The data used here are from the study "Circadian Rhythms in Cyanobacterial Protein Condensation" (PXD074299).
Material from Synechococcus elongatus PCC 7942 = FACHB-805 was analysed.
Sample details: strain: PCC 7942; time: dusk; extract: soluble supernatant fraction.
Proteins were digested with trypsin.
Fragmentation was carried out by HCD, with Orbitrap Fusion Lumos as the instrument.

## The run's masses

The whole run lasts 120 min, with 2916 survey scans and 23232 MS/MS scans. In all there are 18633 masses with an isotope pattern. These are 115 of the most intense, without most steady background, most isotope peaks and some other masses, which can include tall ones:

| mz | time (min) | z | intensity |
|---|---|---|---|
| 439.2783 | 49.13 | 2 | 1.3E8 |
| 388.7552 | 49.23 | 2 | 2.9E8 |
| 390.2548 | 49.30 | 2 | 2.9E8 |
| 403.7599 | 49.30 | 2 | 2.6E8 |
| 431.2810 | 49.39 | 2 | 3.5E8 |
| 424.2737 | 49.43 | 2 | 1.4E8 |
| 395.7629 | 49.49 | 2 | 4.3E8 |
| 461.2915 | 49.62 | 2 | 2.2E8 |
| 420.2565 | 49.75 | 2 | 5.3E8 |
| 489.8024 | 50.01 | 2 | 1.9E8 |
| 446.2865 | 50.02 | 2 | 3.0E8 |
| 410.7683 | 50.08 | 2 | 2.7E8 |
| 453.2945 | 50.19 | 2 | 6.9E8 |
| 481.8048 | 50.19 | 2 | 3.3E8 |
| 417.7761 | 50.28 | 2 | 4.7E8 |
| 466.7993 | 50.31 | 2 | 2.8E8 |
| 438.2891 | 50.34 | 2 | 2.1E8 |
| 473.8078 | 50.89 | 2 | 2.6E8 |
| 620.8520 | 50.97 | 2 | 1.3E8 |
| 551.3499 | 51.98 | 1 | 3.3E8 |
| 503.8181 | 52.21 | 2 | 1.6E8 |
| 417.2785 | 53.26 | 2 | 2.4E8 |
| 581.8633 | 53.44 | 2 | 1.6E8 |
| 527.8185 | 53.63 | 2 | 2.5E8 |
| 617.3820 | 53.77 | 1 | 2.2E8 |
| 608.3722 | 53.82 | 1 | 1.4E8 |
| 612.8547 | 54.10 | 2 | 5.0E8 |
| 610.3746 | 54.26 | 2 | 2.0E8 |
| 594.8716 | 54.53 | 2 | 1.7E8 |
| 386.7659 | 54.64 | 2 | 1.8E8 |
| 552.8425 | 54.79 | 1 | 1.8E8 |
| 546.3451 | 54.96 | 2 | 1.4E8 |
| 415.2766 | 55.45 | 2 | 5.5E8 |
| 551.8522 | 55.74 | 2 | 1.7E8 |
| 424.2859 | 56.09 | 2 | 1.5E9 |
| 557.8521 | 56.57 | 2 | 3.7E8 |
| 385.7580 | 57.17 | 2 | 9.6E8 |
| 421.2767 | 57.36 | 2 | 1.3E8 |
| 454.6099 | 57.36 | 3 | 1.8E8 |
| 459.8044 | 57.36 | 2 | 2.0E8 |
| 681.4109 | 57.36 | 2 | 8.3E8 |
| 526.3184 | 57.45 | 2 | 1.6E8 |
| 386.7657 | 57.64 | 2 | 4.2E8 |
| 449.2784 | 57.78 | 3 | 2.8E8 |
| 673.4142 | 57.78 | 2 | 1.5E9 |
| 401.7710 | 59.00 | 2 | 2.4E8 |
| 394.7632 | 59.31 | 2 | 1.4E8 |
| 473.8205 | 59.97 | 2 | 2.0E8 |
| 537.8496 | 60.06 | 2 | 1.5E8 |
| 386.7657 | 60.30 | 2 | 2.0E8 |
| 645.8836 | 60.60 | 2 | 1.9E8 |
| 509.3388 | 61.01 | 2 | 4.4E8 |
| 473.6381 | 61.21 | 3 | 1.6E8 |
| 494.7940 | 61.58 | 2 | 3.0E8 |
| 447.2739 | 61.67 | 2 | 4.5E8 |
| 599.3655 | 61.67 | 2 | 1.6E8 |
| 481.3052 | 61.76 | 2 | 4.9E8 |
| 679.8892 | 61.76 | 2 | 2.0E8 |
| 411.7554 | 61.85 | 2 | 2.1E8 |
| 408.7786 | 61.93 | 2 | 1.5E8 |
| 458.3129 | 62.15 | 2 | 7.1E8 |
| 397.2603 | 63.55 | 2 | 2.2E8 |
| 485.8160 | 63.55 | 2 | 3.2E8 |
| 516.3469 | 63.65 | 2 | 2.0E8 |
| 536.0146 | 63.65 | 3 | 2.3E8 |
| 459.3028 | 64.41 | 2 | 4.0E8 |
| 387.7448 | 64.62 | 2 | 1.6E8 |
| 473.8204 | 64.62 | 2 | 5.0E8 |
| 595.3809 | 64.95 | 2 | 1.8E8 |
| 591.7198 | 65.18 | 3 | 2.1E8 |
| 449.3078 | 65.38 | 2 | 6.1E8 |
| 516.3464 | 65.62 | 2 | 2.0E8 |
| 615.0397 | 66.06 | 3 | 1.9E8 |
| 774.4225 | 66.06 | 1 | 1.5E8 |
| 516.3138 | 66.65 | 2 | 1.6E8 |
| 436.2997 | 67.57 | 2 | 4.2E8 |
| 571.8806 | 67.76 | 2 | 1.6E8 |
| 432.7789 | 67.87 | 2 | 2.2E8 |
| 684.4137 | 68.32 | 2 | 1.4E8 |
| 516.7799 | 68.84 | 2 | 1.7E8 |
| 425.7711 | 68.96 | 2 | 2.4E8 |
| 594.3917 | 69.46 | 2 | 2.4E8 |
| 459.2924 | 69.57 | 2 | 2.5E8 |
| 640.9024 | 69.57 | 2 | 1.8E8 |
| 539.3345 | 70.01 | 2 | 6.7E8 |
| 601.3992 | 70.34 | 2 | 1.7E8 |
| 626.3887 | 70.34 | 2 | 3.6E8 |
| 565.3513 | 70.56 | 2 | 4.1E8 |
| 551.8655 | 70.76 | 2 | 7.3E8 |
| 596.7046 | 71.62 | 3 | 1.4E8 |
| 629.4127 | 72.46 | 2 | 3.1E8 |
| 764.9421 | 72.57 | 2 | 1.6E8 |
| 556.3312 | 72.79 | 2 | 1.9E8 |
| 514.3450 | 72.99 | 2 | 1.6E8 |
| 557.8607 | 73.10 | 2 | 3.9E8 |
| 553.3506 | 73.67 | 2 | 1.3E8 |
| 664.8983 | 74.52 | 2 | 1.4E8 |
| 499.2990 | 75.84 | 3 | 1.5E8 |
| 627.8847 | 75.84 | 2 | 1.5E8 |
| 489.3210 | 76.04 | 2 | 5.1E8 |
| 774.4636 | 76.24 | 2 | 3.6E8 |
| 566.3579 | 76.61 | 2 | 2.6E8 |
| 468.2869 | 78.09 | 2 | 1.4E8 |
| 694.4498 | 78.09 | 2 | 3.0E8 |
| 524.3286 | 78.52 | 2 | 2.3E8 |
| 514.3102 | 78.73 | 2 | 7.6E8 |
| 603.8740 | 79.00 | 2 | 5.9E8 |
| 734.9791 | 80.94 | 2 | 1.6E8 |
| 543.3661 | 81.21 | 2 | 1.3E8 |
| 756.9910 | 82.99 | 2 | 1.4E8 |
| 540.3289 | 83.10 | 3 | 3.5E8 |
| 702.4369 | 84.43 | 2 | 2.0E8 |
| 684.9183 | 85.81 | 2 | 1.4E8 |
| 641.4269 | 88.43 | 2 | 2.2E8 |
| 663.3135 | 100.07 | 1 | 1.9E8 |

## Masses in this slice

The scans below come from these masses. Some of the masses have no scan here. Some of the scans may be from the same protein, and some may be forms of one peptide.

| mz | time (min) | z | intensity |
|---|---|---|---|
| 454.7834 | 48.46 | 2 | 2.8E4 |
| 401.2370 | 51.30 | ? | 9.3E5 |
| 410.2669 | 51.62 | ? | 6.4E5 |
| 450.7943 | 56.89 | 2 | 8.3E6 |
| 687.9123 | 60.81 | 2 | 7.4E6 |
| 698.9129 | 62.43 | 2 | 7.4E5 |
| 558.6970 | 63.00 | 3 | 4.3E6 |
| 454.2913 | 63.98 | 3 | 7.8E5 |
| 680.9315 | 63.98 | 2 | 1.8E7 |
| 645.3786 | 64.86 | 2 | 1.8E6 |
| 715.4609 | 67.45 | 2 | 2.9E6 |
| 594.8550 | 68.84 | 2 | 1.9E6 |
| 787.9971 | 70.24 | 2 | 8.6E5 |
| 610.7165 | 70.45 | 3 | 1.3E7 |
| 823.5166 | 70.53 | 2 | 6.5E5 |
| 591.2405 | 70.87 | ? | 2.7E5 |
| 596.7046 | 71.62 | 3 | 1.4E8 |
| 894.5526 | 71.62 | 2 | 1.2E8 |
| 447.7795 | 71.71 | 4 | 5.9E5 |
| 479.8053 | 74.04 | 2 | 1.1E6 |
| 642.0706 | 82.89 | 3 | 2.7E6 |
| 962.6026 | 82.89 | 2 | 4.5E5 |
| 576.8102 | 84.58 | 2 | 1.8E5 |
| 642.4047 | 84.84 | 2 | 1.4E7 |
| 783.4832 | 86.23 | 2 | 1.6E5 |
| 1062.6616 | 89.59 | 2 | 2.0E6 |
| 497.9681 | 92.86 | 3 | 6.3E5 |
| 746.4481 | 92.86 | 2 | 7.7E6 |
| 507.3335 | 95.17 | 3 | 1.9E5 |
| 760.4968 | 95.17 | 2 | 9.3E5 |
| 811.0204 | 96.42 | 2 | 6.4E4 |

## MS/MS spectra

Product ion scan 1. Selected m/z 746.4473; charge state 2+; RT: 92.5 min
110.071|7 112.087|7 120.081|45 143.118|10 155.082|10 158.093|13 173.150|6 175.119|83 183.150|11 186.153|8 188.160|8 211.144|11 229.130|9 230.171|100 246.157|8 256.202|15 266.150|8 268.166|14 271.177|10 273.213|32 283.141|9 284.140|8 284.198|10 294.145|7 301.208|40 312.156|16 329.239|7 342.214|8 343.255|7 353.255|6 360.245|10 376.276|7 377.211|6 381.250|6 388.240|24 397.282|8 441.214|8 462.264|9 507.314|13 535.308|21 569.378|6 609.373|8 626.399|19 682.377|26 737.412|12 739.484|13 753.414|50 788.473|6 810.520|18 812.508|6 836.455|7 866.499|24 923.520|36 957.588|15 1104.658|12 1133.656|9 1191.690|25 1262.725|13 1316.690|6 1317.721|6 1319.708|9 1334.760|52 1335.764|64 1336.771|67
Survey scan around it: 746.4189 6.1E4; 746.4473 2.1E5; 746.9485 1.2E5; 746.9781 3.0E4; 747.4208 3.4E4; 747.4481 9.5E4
Proposed peptides:
1. [TMT6plex]-ASFFAIGPLLAR, 99%
Ions assigned: imm. R-17 (112.087), imm. F (120.081), internal GP (155.082), y1-17 (158.093), y1 (175.119), internal PL-28 (183.150), internal PL (211.144), y2-17 (229.130), whole tag (230.171), y2 (246.157), internal IGP (268.166), a1 (273.213), b1 (301.208), y3-17 (342.214), a2 (360.245), internal IGPL (381.250), b2 (388.240), a3 (507.314), b3 (535.308), y5 (569.378), y6-17 (609.373), y6 (626.399), b4 (682.377), y7 (739.484), b5 (753.414), y8 (810.520), b6 (866.499), b7 (923.520), y9 (957.588), y10 (1104.658), b9 (1133.656), y11 (1191.690)

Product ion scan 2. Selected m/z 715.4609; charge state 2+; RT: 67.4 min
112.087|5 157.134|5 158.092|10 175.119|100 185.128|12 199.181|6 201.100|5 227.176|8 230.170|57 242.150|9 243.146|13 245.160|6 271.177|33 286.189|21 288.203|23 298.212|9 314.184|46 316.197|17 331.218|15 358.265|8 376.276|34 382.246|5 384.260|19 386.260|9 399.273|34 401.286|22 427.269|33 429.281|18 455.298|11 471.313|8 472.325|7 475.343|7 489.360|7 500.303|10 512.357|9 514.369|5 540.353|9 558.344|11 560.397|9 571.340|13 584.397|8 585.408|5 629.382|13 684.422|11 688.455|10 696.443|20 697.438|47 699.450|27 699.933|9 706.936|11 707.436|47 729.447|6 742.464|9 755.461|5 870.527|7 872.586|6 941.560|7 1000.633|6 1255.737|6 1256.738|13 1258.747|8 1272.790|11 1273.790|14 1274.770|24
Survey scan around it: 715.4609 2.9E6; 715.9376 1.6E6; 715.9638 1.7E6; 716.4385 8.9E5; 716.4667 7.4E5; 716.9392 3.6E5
Proposed peptides:
1. [TMT6plex]-TVQAIQAIK[TMT6plex], 99%
Ions assigned: whole tag (230.170), b1 (331.218), y1-18 (358.265), y1 (376.276), y2 (489.360), b3 (558.344), y3 (560.397), b4 (629.382), y4 (688.455), b5 (742.464), b6 (870.527), y6 (872.586), b7 (941.560), y7 (1000.633)

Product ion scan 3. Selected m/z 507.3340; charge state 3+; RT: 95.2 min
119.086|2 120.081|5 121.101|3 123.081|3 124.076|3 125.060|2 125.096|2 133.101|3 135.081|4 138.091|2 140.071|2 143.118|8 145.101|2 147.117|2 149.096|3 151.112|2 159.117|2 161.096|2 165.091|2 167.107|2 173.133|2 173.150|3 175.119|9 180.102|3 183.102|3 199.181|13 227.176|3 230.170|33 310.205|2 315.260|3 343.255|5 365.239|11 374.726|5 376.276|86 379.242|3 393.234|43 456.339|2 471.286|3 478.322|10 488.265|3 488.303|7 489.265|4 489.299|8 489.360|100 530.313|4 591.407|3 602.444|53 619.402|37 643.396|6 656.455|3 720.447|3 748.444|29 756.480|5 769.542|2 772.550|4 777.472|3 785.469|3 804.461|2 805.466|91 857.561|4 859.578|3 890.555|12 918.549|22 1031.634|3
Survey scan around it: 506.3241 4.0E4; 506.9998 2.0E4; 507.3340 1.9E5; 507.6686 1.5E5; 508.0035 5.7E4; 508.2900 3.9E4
Proposed peptides:
1. [TMT6plex]-YLLEGILLK[TMT6plex], 99%
Ions assigned: internal LL-28 (199.181), internal LL (227.176), whole tag (230.170), a1 (365.239), y1 (376.276), b1 (393.234), a2 (478.322), b2-18 (488.303), y2 (489.360), a3 (591.407), y3 (602.444), b3 (619.402), a4 (720.447), b4 (748.444), y5 (772.550), a5 (777.472), b5 (805.466), a6 (890.555), b6 (918.549), b7 (1031.634)

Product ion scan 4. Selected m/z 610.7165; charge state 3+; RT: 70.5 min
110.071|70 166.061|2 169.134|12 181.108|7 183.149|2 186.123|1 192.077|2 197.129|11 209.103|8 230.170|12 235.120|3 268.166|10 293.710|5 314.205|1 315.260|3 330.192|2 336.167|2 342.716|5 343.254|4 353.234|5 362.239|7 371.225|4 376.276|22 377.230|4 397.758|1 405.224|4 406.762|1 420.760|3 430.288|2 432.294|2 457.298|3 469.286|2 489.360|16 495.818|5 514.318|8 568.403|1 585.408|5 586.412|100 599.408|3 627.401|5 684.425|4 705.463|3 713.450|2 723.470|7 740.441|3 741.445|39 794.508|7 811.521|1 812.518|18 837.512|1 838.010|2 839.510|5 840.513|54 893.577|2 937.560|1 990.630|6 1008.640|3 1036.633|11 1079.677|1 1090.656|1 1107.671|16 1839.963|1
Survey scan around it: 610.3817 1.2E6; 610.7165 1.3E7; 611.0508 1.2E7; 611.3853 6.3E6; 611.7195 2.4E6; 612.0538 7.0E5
Proposed peptides:
1. [TMT6plex]-LNGLGGVPVAHPLK[TMT6plex], 99%
Ions assigned: imm. H (110.071), internal VP-28 (169.134), internal AH-28 (181.108), internal VP (197.129), internal AH (209.103), whole tag (230.170), internal HP (235.120), internal PVA (268.166), y3^2+ (293.710), a1 (315.260), b1 (343.254), y4^2+ (362.239), y1 (376.276), y5^2+ (397.758), internal PVAH (405.224), b2 (457.298), y2 (489.360), y7^2+ (495.818), b3 (514.318), y3-18 (568.403), y3 (586.412), a4 (599.408), b4 (627.401), b5 (684.425), y4-18 (705.463), a6 (713.450), y4 (723.470), b6 (741.445), y5 (794.508), a7 (812.518), b7 (840.513), y6 (893.577), b8 (937.560), y7 (990.630), a9 (1008.640), b9 (1036.633), a10 (1079.677), b10 (1107.671)

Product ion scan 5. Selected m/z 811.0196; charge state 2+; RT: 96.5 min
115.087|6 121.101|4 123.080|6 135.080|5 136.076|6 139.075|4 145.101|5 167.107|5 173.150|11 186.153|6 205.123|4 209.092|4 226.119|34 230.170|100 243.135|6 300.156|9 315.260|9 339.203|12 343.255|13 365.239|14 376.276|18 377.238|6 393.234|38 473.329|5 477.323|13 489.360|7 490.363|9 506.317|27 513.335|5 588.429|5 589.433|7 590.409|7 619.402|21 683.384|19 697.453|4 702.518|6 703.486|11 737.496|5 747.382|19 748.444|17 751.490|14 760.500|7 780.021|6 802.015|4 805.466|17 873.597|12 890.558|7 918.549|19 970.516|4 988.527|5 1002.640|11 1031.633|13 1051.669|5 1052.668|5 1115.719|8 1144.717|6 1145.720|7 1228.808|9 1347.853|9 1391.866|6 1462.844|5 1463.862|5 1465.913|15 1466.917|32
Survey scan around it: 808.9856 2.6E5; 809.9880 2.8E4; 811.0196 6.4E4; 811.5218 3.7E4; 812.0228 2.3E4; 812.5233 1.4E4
Compared with scan 3, this peptide measures about 101.04 Da heavier. The peaks in common include that scan's b1, b3, b4, b5, b6 and b7. Moved by the same mass: scan 3's y1 to 477.323 (y2 here), y2 to 590.409 (y3 here), y3 to 703.486 (y4 here), y5 to 873.597 (y6 here).
Proposed peptides:
1. [TMT6plex]-YLLEGILLK[TMT6plex]T, 99%
Ions assigned: imm. Y (136.076), whole tag (230.170), internal LEG (300.156), a1 (365.239), b1 (393.234), y2 (477.323), b2 (506.317), y3 (590.409), b3 (619.402), y4 (703.486), b4 (748.444), b9^2+ (751.490), parent-18^2+ (802.015), b5 (805.466), y6 (873.597), a6 (890.558), b6 (918.549), y7 (1002.640), b7 (1031.633), y8 (1115.719), b8 (1144.717), b8 13C (1145.720), y9 (1228.808)

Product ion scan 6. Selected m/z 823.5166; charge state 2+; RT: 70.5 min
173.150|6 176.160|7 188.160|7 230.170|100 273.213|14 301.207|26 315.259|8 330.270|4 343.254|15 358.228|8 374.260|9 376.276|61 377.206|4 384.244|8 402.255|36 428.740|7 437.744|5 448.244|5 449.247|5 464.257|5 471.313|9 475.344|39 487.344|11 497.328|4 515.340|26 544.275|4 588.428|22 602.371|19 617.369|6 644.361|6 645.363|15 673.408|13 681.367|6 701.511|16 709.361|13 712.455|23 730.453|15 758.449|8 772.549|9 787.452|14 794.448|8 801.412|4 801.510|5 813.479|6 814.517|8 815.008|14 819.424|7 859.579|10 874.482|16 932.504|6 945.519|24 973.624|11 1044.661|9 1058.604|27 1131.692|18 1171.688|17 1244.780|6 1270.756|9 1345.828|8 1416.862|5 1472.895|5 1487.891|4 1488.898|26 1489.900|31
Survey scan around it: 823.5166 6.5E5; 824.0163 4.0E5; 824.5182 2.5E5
Proposed peptides:
1. [TMT6plex]-ATISANSALIVK[TMT6plex], 99%
Ions assigned: whole tag (230.170), a1 (273.213), b1 (301.207), a2 (374.260), y1 (376.276), b2-18 (384.244), b2 (402.255), y2 (475.344), a3 (487.344), b3-18 (497.328), b3 (515.340), y3 (588.428), b4 (602.371), b5 (673.408), y4 (701.511), y5 (772.549), b6 (787.452), parent-18^2+ (814.517), parent-17^2+ (815.008), y6 (859.579), b7 (874.482), b8 (945.519), y7 (973.624), y8 (1044.661), b9 (1058.604), y9 (1131.692), b10 (1171.688), y10 (1244.780), b11 (1270.756), y11 (1345.828)

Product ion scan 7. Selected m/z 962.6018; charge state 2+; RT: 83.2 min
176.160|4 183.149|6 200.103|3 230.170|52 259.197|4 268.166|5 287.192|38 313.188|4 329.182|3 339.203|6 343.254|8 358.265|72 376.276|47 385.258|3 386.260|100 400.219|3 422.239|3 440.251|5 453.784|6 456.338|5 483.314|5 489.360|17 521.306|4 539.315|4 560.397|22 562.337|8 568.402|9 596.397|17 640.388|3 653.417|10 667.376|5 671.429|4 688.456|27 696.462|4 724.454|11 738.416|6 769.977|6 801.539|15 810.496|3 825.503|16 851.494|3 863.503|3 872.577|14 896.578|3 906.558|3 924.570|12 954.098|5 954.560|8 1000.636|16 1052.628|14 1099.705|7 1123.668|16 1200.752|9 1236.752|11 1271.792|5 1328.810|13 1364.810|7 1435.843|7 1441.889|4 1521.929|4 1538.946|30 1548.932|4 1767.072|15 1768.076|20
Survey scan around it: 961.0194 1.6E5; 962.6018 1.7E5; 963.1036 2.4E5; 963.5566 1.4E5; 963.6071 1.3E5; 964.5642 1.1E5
Relative to scan 2, the neutral mass is about 494.28 Da heavier. Shared peaks include scan 2's y1, y2, y3, y4, y6 and y7. Moved by the same mass: scan 2's b1 to 825.503 (b7 here), b3 to 1052.628 (b9 here), b4 to 1123.668 (b10 here), b5 to 1236.752 (b11 here), b6 to 1364.810 (b12 here).
Proposed peptides:
1. [TMT6plex]-GVPIGATVQAIQAIK[TMT6plex], 99%
Ions assigned: internal QA (200.103), whole tag (230.170), a1 (259.197), internal PIG (268.166), b1 (287.192), internal QAI (313.188), internal TVQ (329.182), internal PIGA (339.203), a2 (358.265), y1 (376.276), b2 (386.260), internal ATVQ (400.219), internal PIGAT (440.251), b3 (483.314), y2 (489.360), internal PIGATV (539.315), y3 (560.397), a4 (568.402), b4 (596.397), b5 (653.417), y4-17 (671.429), y4 (688.456), a6 (696.462), b6 (724.454), y13^2+ (769.977), y5 (801.539), b7 (825.503), y6 (872.577), a8 (896.578), b8-18 (906.558), b8 (924.570), parent-17^2+ (954.098), y7 (1000.636), b9 (1052.628), y8 (1099.705), b10 (1123.668), y9 (1200.752), b11 (1236.752), y10 (1271.792), y11 (1328.810), b12 (1364.810), b13 (1435.843), y12 (1441.889), y13-17 (1521.929), y13 (1538.946), b14 (1548.932)

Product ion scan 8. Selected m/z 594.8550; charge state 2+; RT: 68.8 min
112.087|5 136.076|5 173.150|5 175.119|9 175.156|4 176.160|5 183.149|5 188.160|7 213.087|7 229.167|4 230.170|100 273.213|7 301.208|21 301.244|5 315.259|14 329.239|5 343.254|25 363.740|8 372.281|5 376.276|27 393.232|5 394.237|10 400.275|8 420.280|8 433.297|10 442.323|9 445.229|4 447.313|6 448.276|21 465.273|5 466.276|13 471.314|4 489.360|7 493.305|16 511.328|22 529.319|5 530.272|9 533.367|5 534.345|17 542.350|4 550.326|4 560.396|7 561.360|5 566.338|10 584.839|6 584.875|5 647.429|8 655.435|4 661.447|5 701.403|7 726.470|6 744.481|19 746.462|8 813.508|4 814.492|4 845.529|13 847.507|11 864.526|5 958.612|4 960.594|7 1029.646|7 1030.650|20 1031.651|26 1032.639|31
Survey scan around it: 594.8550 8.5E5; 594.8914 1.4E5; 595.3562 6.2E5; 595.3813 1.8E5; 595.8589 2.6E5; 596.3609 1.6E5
Proposed peptides:
1. [Acetyl]-TSITPLTGK[TMT6plex], 99%
Ions assigned: b2-18 (213.087), whole tag (230.170), y5-18^2+ (363.740), y1 (376.276), y2 (433.297), b4 (445.229), y3 (534.345), y4 (647.429), y5-18 (726.470), y5 (744.481), y6 (845.529), y7 (958.612)

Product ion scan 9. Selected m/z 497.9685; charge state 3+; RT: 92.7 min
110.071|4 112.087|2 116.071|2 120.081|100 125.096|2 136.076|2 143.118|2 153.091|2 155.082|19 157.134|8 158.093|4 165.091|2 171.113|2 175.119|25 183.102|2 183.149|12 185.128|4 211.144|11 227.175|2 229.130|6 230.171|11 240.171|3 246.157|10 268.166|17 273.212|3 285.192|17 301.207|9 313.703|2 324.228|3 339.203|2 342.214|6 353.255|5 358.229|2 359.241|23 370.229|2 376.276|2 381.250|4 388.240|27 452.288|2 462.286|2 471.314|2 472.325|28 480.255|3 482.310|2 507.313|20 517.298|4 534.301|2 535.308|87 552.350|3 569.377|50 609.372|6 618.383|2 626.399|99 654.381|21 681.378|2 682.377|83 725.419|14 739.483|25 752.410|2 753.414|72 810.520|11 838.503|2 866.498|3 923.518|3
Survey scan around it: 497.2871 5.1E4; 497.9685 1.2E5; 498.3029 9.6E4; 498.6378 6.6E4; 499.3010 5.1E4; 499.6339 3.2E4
The same neutral mass as scan 1, in a different charge state and at about the same time. The peaks in common include that scan's b6, b7, y1, y2, y5, y6, y7 and y8.
Proposed peptides:
1. [TMT6plex]-ASFFAIGPLLAR, 99%
Ions assigned: imm. R-17 (112.087), imm. F (120.081), internal IG-28 (143.118), internal GP (155.082), internal AI-28 (157.134), y1-17 (158.093), internal IG (171.113), y1 (175.119), internal PL-28 (183.149), internal AI (185.128), internal PL (211.144), internal LL (227.175), y2-17 (229.130), whole tag (230.171), y2 (246.157), internal IGP (268.166), a1 (273.212), y5^2+ (285.192), b1 (301.207), y6^2+ (313.703), internal PLL (324.228), internal AIGP (339.203), y3-17 (342.214), y3 (359.241), b2-18 (370.229), internal IGPL (381.250), b2 (388.240), y4 (472.325), a3 (507.313), b3-18 (517.298), b3 (535.308), y5-17 (552.350), y5 (569.377), y6-17 (609.372), y6 (626.399), a4 (654.381), b4 (682.377), a5 (725.419), y7 (739.483), b5 (753.414), y8 (810.520), a6 (838.503), b6 (866.498), b7 (923.518)

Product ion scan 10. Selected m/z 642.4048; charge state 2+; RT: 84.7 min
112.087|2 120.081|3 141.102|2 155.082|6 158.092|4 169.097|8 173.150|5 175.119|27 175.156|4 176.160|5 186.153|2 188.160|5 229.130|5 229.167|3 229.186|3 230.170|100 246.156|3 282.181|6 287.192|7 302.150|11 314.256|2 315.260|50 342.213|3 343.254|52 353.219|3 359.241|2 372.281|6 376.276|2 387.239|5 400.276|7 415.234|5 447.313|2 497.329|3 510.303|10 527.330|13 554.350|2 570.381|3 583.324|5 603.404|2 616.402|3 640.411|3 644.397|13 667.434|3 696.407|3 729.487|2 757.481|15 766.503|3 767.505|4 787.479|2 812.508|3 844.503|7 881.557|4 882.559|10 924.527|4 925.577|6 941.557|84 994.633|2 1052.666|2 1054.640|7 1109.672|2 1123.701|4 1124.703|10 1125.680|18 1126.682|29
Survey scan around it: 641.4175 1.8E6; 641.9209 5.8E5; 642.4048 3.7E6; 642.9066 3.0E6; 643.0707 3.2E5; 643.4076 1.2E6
Proposed peptides:
1. [TMT6plex]-LPGFLPAIAR, 99%
Ions assigned: imm. R-17 (112.087), imm. F (120.081), internal PA-28 (141.102), internal PG (155.082), y1-17 (158.092), internal PA (169.097), y1 (175.119), y2-17 (229.130), whole tag (230.170), y2 (246.156), internal LPA (282.181), internal PGF (302.150), a1 (315.260), y3-17 (342.213), b1 (343.254), internal PAIA (353.219), y3 (359.241), internal PGFL (415.234), b3 (497.329), y5-17 (510.303), y5 (527.330), internal PGFLPA (583.324), a4 (616.402), y6 (640.411), b4 (644.397), a5 (729.487), b5 (757.481), y7 (787.479), y8 (844.503), y9-17 (924.527), b7 (925.577), y9 (941.557)

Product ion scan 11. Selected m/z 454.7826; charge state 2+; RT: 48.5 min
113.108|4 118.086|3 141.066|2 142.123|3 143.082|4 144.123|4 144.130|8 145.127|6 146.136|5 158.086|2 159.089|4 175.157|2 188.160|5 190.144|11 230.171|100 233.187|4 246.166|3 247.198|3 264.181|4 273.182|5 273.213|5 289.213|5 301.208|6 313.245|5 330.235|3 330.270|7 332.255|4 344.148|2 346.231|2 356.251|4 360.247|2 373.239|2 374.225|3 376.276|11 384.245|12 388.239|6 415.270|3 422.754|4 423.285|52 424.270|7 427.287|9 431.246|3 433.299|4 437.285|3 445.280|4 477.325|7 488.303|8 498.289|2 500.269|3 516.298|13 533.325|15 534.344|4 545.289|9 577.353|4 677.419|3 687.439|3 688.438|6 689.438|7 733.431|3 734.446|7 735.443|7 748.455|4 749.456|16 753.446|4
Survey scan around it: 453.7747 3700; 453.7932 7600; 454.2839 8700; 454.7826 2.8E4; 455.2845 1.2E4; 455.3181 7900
Proposed peptides: not identified

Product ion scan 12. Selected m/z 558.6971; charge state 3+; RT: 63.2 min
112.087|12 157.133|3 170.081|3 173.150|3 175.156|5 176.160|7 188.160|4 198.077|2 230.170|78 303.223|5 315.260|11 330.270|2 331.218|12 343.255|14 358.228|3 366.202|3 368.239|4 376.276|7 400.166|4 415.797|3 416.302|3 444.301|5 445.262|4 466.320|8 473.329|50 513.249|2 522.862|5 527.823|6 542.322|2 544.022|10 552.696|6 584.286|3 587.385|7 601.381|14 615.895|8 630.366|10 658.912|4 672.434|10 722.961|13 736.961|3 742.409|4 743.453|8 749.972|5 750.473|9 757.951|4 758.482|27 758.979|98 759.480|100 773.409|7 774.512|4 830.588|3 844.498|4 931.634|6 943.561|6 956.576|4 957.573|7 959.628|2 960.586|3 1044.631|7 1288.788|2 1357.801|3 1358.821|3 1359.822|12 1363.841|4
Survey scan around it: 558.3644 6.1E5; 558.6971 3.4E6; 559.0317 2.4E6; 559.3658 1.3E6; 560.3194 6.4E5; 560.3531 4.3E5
Proposed peptides:
1. [TMT6plex]-TIDAITK[TMT6plex]PK[TMT6plex], 99%
Ions assigned: whole tag (230.170), a1 (303.223), b1 (331.218), y1 (376.276), y3^2+ (415.797), y3^2+ 13C (416.302), b2 (444.301), y4^2+ (466.320), y2 (473.329), y5^2+ (522.862), parent-18^3+ (552.696), b7^2+ (601.381), y7^2+ (615.895), b4 (630.366), y8^2+ (672.434), b5 (743.453), y3 (830.588), b6 (844.498), y4 (931.634)

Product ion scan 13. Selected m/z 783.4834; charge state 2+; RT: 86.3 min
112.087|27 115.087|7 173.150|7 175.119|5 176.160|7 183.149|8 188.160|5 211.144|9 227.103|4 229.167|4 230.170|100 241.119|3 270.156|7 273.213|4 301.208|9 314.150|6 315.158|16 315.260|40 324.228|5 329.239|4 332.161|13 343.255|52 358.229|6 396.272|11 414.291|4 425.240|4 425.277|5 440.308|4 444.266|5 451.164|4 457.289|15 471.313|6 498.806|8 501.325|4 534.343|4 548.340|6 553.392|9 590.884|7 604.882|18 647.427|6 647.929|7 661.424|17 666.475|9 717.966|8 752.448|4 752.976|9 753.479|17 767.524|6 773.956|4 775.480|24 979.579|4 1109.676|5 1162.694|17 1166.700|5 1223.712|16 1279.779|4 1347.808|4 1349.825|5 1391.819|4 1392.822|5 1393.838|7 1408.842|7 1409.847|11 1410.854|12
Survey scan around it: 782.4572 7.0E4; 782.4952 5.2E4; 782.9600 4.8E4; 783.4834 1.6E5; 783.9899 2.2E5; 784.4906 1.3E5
Proposed peptides: unassigned

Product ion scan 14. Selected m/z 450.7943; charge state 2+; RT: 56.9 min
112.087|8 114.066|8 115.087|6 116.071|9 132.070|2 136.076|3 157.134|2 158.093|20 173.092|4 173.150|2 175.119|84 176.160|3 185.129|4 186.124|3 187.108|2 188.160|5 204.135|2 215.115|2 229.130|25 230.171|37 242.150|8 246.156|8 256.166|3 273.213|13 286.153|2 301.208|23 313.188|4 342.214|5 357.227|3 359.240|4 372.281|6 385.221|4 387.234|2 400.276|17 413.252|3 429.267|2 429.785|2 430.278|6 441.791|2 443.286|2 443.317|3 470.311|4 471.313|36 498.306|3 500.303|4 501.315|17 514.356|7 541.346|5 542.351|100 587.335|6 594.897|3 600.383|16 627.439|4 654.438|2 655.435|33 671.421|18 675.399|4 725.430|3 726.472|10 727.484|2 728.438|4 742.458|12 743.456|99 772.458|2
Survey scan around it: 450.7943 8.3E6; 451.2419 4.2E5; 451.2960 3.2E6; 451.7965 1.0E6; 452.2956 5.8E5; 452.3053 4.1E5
Proposed peptides:
1. [TMT6plex]-AVAAIAR, 99%
Ions assigned: imm. R-17 (112.087), internal AI-28 (157.134), y1-17 (158.093), y1 (175.119), internal AI (185.129), y2-17 (229.130), whole tag (230.171), internal VAA (242.150), y2 (246.156), internal AAI (256.166), a1 (273.213), b1 (301.208), y3-17 (342.214), y3 (359.240), a2 (372.281), b2 (400.276), y4-17 (413.252), y4 (430.278), parent-18^2+ (441.791), a3 (443.317), b3 (471.313), y5 (501.315), a4 (514.356), b4 (542.351), y6 (600.383), a5 (627.439), b5 (655.435), b6 (726.472), b6 13C (727.484)

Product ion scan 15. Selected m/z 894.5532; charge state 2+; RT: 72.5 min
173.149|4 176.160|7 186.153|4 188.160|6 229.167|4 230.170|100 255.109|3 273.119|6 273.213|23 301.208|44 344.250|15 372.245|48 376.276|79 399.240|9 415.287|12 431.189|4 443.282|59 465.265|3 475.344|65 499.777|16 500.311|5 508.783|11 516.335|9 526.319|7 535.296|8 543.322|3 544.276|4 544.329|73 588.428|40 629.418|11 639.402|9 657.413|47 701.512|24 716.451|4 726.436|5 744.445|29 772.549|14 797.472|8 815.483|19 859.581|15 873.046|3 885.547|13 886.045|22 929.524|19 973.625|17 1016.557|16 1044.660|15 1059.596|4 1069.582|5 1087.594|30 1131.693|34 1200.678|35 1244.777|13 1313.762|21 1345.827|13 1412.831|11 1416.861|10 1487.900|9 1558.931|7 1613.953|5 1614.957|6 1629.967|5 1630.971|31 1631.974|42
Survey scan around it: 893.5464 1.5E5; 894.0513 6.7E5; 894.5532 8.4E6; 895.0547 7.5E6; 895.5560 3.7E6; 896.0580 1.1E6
Relative to scan 6, the neutral mass is about 142.07 Da heavier. The peaks in common include scan 6's y4, y5, y6, y7, y8, y9, y10 and y11. Shifted by that mass: that scan's b2 to 544.329 (b4 here), b3 to 657.413 (b5 here), b4 to 744.445 (b6 here), b5 to 815.483 (b7 here), b6 to 929.524 (b8 here).
Proposed peptides:
1. [TMT6plex]-AAATISANSALIVK[TMT6plex], 99%
Ions assigned: whole tag (230.170), internal SAN-18 (255.109), internal SAN (273.119), a1 (273.213), b1 (301.208), a2 (344.250), b2 (372.245), y1 (376.276), a3 (415.287), b3 (443.282), y2 (475.344), a4 (516.335), b4-18 (526.319), b4 (544.329), y3 (588.428), a5 (629.418), b5-18 (639.402), b5 (657.413), y4 (701.512), a6 (716.451), b6-18 (726.436), b6 (744.445), y5 (772.549), b7-18 (797.472), b7 (815.483), y6 (859.581), parent-18^2+ (885.547), parent-17^2+ (886.045), b8 (929.524), y7 (973.625), b9 (1016.557), y8 (1044.660), a10 (1059.596), b10-18 (1069.582), b10 (1087.594), y9 (1131.693), b11 (1200.678), y10 (1244.777), b12 (1313.762), y11 (1345.827), b13 (1412.831), y12 (1416.861), y13 (1487.900)

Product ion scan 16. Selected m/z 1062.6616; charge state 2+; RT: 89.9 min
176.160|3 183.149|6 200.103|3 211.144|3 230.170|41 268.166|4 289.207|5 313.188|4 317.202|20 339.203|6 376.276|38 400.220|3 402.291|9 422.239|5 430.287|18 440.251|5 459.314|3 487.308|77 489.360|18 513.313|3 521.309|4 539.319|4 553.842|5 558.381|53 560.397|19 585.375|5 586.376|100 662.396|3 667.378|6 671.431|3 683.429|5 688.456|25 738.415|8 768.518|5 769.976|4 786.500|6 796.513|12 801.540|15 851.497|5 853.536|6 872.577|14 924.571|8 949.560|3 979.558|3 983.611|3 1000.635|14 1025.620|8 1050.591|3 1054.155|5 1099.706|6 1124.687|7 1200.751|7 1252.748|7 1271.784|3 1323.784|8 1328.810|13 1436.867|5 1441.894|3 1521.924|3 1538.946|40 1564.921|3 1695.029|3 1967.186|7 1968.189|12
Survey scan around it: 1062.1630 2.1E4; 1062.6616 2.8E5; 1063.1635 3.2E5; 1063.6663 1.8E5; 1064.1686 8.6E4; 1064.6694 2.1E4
Relative to scan 7, this peptide measures about 200.12 Da heavier. Shared peaks include scan 7's y7, y8, y9, y10, y11, y12, y13 and y13^2+. Moved by the same mass: that scan's b1 to 487.308 (b3 here), b2 to 586.376 (b4 here), b3 to 683.429 (b5 here), b4 to 796.513 (b6 here), b5 to 853.536 (b7 here).
Proposed peptides:
1. [TMT6plex]-SLGVPIGATVQAIQAIK[TMT6plex], 99%
Ions assigned: internal PI-28 (183.149), internal QA (200.103), internal PI (211.144), whole tag (230.170), internal PIG (268.166), a1 (289.207), internal QAI (313.188), b1 (317.202), internal PIGA (339.203), y1 (376.276), internal ATVQ (400.220), a2 (402.291), b2 (430.287), internal PIGAT (440.251), a3 (459.314), b3 (487.308), y2 (489.360), internal PIGATV (539.319), a4 (558.381), y3 (560.397), b4 (586.376), y4-17 (671.431), b5 (683.429), y4 (688.456), a6 (768.518), y13^2+ (769.976), b6 (796.513), y5 (801.540), b7 (853.536), y6 (872.577), b8 (924.571), y7-17 (983.611), y7 (1000.635), b9 (1025.620), parent-17^2+ (1054.155), y8 (1099.706), b10 (1124.687), y9 (1200.751), b11 (1252.748), y10 (1271.784), b12 (1323.784), y11 (1328.810), b13 (1436.867), y12 (1441.894), y13-17 (1521.924), y13 (1538.946), b14 (1564.921), y15 (1695.029)

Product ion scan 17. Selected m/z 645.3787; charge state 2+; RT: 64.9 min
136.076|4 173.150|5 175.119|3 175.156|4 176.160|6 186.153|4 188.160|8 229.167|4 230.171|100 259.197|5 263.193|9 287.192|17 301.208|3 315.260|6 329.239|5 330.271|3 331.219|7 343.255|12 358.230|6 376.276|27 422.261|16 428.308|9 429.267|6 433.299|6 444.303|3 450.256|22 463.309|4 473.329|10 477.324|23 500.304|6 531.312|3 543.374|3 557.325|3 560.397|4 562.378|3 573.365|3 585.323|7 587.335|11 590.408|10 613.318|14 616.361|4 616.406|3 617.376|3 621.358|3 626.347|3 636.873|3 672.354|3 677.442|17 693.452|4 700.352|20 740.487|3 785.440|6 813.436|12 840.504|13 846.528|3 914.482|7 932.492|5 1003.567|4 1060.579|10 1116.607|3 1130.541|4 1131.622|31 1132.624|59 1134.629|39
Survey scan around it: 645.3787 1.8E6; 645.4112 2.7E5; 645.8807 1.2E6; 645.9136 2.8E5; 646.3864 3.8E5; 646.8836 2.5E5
Proposed peptides:
1. [TMT6plex]-GYYSITK[TMT6plex], 99%
Ions assigned: imm. Y (136.076), whole tag (230.171), a1 (259.197), b1 (287.192), y1 (376.276), a2 (422.261), b2 (450.256), y2 (477.324), a3 (585.323), y3 (590.408), b3 (613.318), parent-17^2+ (636.873), a4 (672.354), y4 (677.442), b4 (700.352), a5 (785.440), b5 (813.436), y5 (840.504), b6 (914.482), y6 (1003.567)

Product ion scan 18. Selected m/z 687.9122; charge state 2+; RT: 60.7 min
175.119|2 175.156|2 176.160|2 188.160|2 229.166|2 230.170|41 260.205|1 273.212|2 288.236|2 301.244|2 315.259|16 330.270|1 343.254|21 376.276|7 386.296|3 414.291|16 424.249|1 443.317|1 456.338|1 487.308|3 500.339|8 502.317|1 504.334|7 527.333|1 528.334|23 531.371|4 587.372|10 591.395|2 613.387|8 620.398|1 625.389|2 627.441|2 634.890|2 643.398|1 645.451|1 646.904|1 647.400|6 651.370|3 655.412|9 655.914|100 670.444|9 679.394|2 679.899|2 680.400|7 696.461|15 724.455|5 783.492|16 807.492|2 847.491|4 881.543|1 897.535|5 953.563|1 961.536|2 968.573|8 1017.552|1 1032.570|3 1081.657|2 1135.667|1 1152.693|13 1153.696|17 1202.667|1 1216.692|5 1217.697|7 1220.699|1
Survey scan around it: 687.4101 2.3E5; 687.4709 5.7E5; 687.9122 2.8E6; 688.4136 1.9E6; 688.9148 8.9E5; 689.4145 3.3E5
Proposed peptides:
1. [TMT6plex]-IANPVM[Oxidation]QK[TMT6plex], 99%
Ions assigned: whole tag (230.170), a1 (315.259), b1 (343.254), y1 (376.276), a2 (386.296), b2 (414.291), y5^2+ (424.249), y2-17 (487.308), a3 (500.339), y2 (504.334), b3 (528.334), y3-64 (587.372), b4 (625.389), y3 (651.370), parent-64^2+ (655.914), parent-17^2+ (679.394), parent-17^2+ 13C (679.899), a5 (696.461), b5 (724.455), y5-64 (783.492), b6-64 (807.492), y5 (847.491), y6-64 (897.535), y6 (961.536), y7-64 (968.573), y7 (1032.570)

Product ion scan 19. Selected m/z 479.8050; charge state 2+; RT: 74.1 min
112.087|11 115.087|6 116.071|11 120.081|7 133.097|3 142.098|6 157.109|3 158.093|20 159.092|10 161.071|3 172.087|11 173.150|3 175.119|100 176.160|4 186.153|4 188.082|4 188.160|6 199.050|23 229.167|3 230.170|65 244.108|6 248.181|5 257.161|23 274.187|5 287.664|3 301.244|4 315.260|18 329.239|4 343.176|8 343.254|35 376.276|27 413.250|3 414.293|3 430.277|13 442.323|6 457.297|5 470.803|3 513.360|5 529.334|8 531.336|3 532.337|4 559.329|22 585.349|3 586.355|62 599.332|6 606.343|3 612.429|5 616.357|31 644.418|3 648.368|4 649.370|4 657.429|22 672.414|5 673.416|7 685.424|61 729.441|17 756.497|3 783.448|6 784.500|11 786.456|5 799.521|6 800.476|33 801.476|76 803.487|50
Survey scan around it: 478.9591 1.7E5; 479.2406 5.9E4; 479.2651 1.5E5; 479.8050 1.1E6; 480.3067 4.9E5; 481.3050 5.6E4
Proposed peptides: not identified

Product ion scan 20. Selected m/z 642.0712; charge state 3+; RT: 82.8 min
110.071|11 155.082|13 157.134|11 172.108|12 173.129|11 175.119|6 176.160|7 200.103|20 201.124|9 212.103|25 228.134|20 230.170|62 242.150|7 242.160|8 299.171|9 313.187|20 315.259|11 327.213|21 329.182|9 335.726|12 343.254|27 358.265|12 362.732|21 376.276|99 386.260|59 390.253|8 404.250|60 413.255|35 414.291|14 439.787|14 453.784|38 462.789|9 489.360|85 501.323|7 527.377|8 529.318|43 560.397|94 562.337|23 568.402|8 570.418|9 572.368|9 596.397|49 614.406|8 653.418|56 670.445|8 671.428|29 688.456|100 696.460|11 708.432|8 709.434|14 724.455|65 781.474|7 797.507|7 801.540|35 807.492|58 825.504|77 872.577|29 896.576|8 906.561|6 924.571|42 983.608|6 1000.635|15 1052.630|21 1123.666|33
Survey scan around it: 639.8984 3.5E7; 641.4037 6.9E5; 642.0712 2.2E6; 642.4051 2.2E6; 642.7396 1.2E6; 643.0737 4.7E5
The same neutral mass as scan 7, at another charge and at about the same time. Recurring here: scan 7's b10, y1, y2, y3, y4, y5, y6 and y7.
Proposed peptides:
1. [TMT6plex]-GVPIGATVQAIQAIK[TMT6plex], 99%
Ions assigned: internal QA-28 (172.108), internal TV-28 (173.129), internal QA (200.103), internal TV (201.124), internal VQ (228.134), whole tag (230.170), internal IQ (242.150), internal VQA (299.171), internal QAI (313.187), internal TVQ (329.182), a2 (358.265), y1 (376.276), b2 (386.260), y2 (489.360), y3 (560.397), a4 (568.402), b4 (596.397), b5 (653.418), y4-18 (670.445), y4-17 (671.428), y4 (688.456), a6 (696.460), b6 (724.455), a7 (797.507), y5 (801.540), b7-18 (807.492), b7 (825.504), y6 (872.577), a8 (896.576), b8-18 (906.561), b8 (924.571), y7-17 (983.608), y7 (1000.635), b9 (1052.630), b10 (1123.666)

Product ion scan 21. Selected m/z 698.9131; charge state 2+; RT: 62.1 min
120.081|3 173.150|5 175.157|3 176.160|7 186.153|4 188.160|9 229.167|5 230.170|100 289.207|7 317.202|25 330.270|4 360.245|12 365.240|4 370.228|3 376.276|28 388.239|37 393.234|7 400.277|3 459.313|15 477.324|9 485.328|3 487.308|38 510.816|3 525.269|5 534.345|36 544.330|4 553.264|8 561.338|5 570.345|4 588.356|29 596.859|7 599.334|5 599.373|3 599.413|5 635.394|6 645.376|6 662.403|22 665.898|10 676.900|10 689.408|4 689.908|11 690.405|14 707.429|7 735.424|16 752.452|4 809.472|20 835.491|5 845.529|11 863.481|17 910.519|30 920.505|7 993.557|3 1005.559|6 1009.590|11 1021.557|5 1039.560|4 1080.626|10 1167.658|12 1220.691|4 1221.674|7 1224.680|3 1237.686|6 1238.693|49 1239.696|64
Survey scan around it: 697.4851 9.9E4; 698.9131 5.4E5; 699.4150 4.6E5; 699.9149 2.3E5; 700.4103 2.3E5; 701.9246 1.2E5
Proposed peptides:
1. [TMT6plex]-SAVTFQGTK[TMT6plex], 99%
Ions assigned: imm. F (120.081), whole tag (230.170), a1 (289.207), b1 (317.202), a2 (360.245), b2-18 (370.228), y1 (376.276), b2 (388.239), a3 (459.313), y2 (477.324), b3 (487.308), y3 (534.345), b4-18 (570.345), b4 (588.356), y4-17 (645.376), y4 (662.403), parent-18^2+ (689.908), parent-17^2+ (690.405), a5 (707.429), b5 (735.424), y5 (809.472), a6 (835.491), b6 (863.481), y6 (910.519), b7 (920.505), a8 (993.557), y7 (1009.590), b8 (1021.557), y8 (1080.626)

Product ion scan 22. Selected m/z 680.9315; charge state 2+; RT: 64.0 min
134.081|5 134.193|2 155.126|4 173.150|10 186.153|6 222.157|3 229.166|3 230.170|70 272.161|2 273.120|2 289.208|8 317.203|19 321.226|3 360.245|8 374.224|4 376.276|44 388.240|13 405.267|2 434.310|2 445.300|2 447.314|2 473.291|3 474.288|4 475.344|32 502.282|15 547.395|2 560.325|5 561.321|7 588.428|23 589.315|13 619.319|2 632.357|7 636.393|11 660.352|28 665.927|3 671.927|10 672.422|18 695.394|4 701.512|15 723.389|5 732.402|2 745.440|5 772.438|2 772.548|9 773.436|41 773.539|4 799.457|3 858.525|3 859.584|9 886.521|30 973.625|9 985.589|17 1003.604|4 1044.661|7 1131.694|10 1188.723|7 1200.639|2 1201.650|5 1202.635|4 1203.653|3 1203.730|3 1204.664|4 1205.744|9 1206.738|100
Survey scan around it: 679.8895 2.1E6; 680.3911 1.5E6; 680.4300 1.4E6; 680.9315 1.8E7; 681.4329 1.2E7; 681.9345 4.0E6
Against scan 6, this peptide measures about 285.17 Da lighter. Shared peaks include scan 6's y1, y2, y3, y4, y5, y6, y7 and y8. Moved by the same mass: that scan's b4 to 317.203 (b1 here), b5 to 388.240 (b2 here), b6 to 502.282 (b3 here), b7 to 589.315 (b4 here), b8 to 660.352 (b5 here).
Proposed peptides:
1. [TMT6plex]-SANSALIVK[TMT6plex], 99%
Ions assigned: whole tag (230.170), internal SAL (272.161), internal ANS (273.120), a1 (289.208), b1 (317.203), a2 (360.245), y1 (376.276), b2 (388.240), a3 (474.288), y2 (475.344), b3 (502.282), a4 (561.321), y3 (588.428), b4 (589.315), a5 (632.357), b5 (660.352), parent-18^2+ (671.927), parent-17^2+ (672.422), y4 (701.512), a6 (745.440), y5 (772.548), b6 (773.436), y5 13C (773.539), a7 (858.525), y6 (859.584), b7 (886.521), y7 (973.625), b8 (985.589), y8 (1044.661)

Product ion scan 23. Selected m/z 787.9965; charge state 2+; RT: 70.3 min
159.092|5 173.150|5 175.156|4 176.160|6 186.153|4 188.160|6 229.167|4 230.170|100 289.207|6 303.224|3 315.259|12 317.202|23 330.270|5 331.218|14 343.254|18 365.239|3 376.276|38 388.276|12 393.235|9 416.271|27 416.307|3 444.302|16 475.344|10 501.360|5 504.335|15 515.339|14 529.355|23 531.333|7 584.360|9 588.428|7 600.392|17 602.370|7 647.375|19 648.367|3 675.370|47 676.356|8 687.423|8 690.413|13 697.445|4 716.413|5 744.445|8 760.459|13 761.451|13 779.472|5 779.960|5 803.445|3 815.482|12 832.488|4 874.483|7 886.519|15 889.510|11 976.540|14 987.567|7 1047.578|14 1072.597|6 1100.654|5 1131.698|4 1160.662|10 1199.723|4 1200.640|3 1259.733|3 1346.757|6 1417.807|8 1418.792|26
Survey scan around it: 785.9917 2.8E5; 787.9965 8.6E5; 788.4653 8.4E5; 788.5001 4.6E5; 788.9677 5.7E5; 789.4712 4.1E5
Against scan 6, the neutral mass is about 71.04 Da lighter. Shared peaks include that scan's y1, y2, y3 and y9. Moved by the same mass: scan 6's b2 to 331.218 (b1 here), b3 to 444.302 (b2 here), b4 to 531.333 (b3 here), b5 to 602.370 (b4 here), b6 to 716.413 (b5 here).
Proposed peptides:
1. [TMT6plex]-TISANSALIVK[TMT6plex], 99%
Ions assigned: whole tag (230.170), a1 (303.224), b1 (331.218), y1 (376.276), a2 (416.307), b2 (444.302), y2 (475.344), b3 (531.333), b4-18 (584.360), y3 (588.428), b4 (602.370), b5 (716.413), b6 (803.445), b7 (874.483), b8 (987.567), b9 (1100.654), y9 (1131.698), b10 (1199.723)

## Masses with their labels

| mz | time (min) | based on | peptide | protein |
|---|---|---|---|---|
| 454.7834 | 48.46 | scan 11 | unlabelled | - |
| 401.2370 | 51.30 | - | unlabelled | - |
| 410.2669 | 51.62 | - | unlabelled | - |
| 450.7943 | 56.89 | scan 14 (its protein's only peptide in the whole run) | [TMT6plex]-AVAAIAR | purK (rests on one peptide) |
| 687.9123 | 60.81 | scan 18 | [TMT6plex]-IANPVM[Oxidation]QK[TMT6plex] | Inner membrane protein-like (Q31MS2) |
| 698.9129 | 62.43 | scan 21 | [TMT6plex]-SAVTFQGTK[TMT6plex] | Inner membrane protein-like (Q31MS2) |
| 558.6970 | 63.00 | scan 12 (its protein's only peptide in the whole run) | [TMT6plex]-TIDAITK[TMT6plex]PK[TMT6plex] | synR (rests on one peptide) |
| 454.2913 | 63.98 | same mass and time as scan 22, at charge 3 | [TMT6plex]-SANSALIVK[TMT6plex] | apcB |
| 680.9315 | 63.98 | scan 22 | [TMT6plex]-SANSALIVK[TMT6plex] | apcB |
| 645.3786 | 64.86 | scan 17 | [TMT6plex]-GYYSITK[TMT6plex] | Transcriptional regulator AbrB (Q31LS0) |
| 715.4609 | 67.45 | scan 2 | [TMT6plex]-TVQAIQAIK[TMT6plex] | apcB |
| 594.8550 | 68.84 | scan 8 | [Acetyl]-TSITPLTGK[TMT6plex] | Transcriptional regulator AbrB (Q31LS0) |
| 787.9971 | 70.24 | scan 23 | [TMT6plex]-TISANSALIVK[TMT6plex] | apcB |
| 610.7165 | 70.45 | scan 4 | [TMT6plex]-LNGLGGVPVAHPLK[TMT6plex] | dps |
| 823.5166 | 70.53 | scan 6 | [TMT6plex]-ATISANSALIVK[TMT6plex] | apcB |
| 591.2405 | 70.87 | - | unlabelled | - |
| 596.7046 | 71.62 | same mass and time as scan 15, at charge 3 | [TMT6plex]-AAATISANSALIVK[TMT6plex] | apcB |
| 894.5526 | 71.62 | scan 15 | [TMT6plex]-AAATISANSALIVK[TMT6plex] | apcB |
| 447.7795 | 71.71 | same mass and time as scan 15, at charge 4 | [TMT6plex]-AAATISANSALIVK[TMT6plex] | apcB |
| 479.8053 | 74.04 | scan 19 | unlabelled | - |
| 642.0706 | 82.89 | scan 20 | [TMT6plex]-GVPIGATVQAIQAIK[TMT6plex] | apcB |
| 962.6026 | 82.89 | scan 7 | [TMT6plex]-GVPIGATVQAIQAIK[TMT6plex] | apcB |
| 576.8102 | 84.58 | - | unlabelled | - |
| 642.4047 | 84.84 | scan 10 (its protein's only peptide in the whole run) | [TMT6plex]-LPGFLPAIAR | Dethiobiotin synthase (Q31LC7) (rests on one peptide) |
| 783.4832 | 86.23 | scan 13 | unlabelled | - |
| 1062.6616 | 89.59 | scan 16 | [TMT6plex]-SLGVPIGATVQAIQAIK[TMT6plex] | apcB |
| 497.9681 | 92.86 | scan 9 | [TMT6plex]-ASFFAIGPLLAR | murA |
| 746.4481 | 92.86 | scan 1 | [TMT6plex]-ASFFAIGPLLAR | murA |
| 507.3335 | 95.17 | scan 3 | [TMT6plex]-YLLEGILLK[TMT6plex] | dps |
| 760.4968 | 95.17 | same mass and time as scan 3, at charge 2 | [TMT6plex]-YLLEGILLK[TMT6plex] | dps |
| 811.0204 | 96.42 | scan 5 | [TMT6plex]-YLLEGILLK[TMT6plex]T | dps |

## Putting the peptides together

- Scans 2, 6, 7, 15, 16, 20, 22 and 23: 7 peptides of Allophycocyanin beta chain (apcB, P06113). These scans cover residues 40-53 and 118-134 of its 161 residues.
- Scans 3, 4 and 5: 3 peptides of DNA protection during starvation protein (dps, Q55024). These scans cover residues 83-96 and 148-157 of its 176 residues.
- Scans 8 and 17: 2 peptides of Transcriptional regulator AbrB (Synpcc7942_1969, Q31LS0). These scans cover residues 2-10 and 32-38 of its 125 residues.
- Scans 18 and 21: 2 peptides of Inner membrane protein-like (Synpcc7942_1617, Q31MS2). These scans cover residues 58-65 and 179-187 of its 392 residues.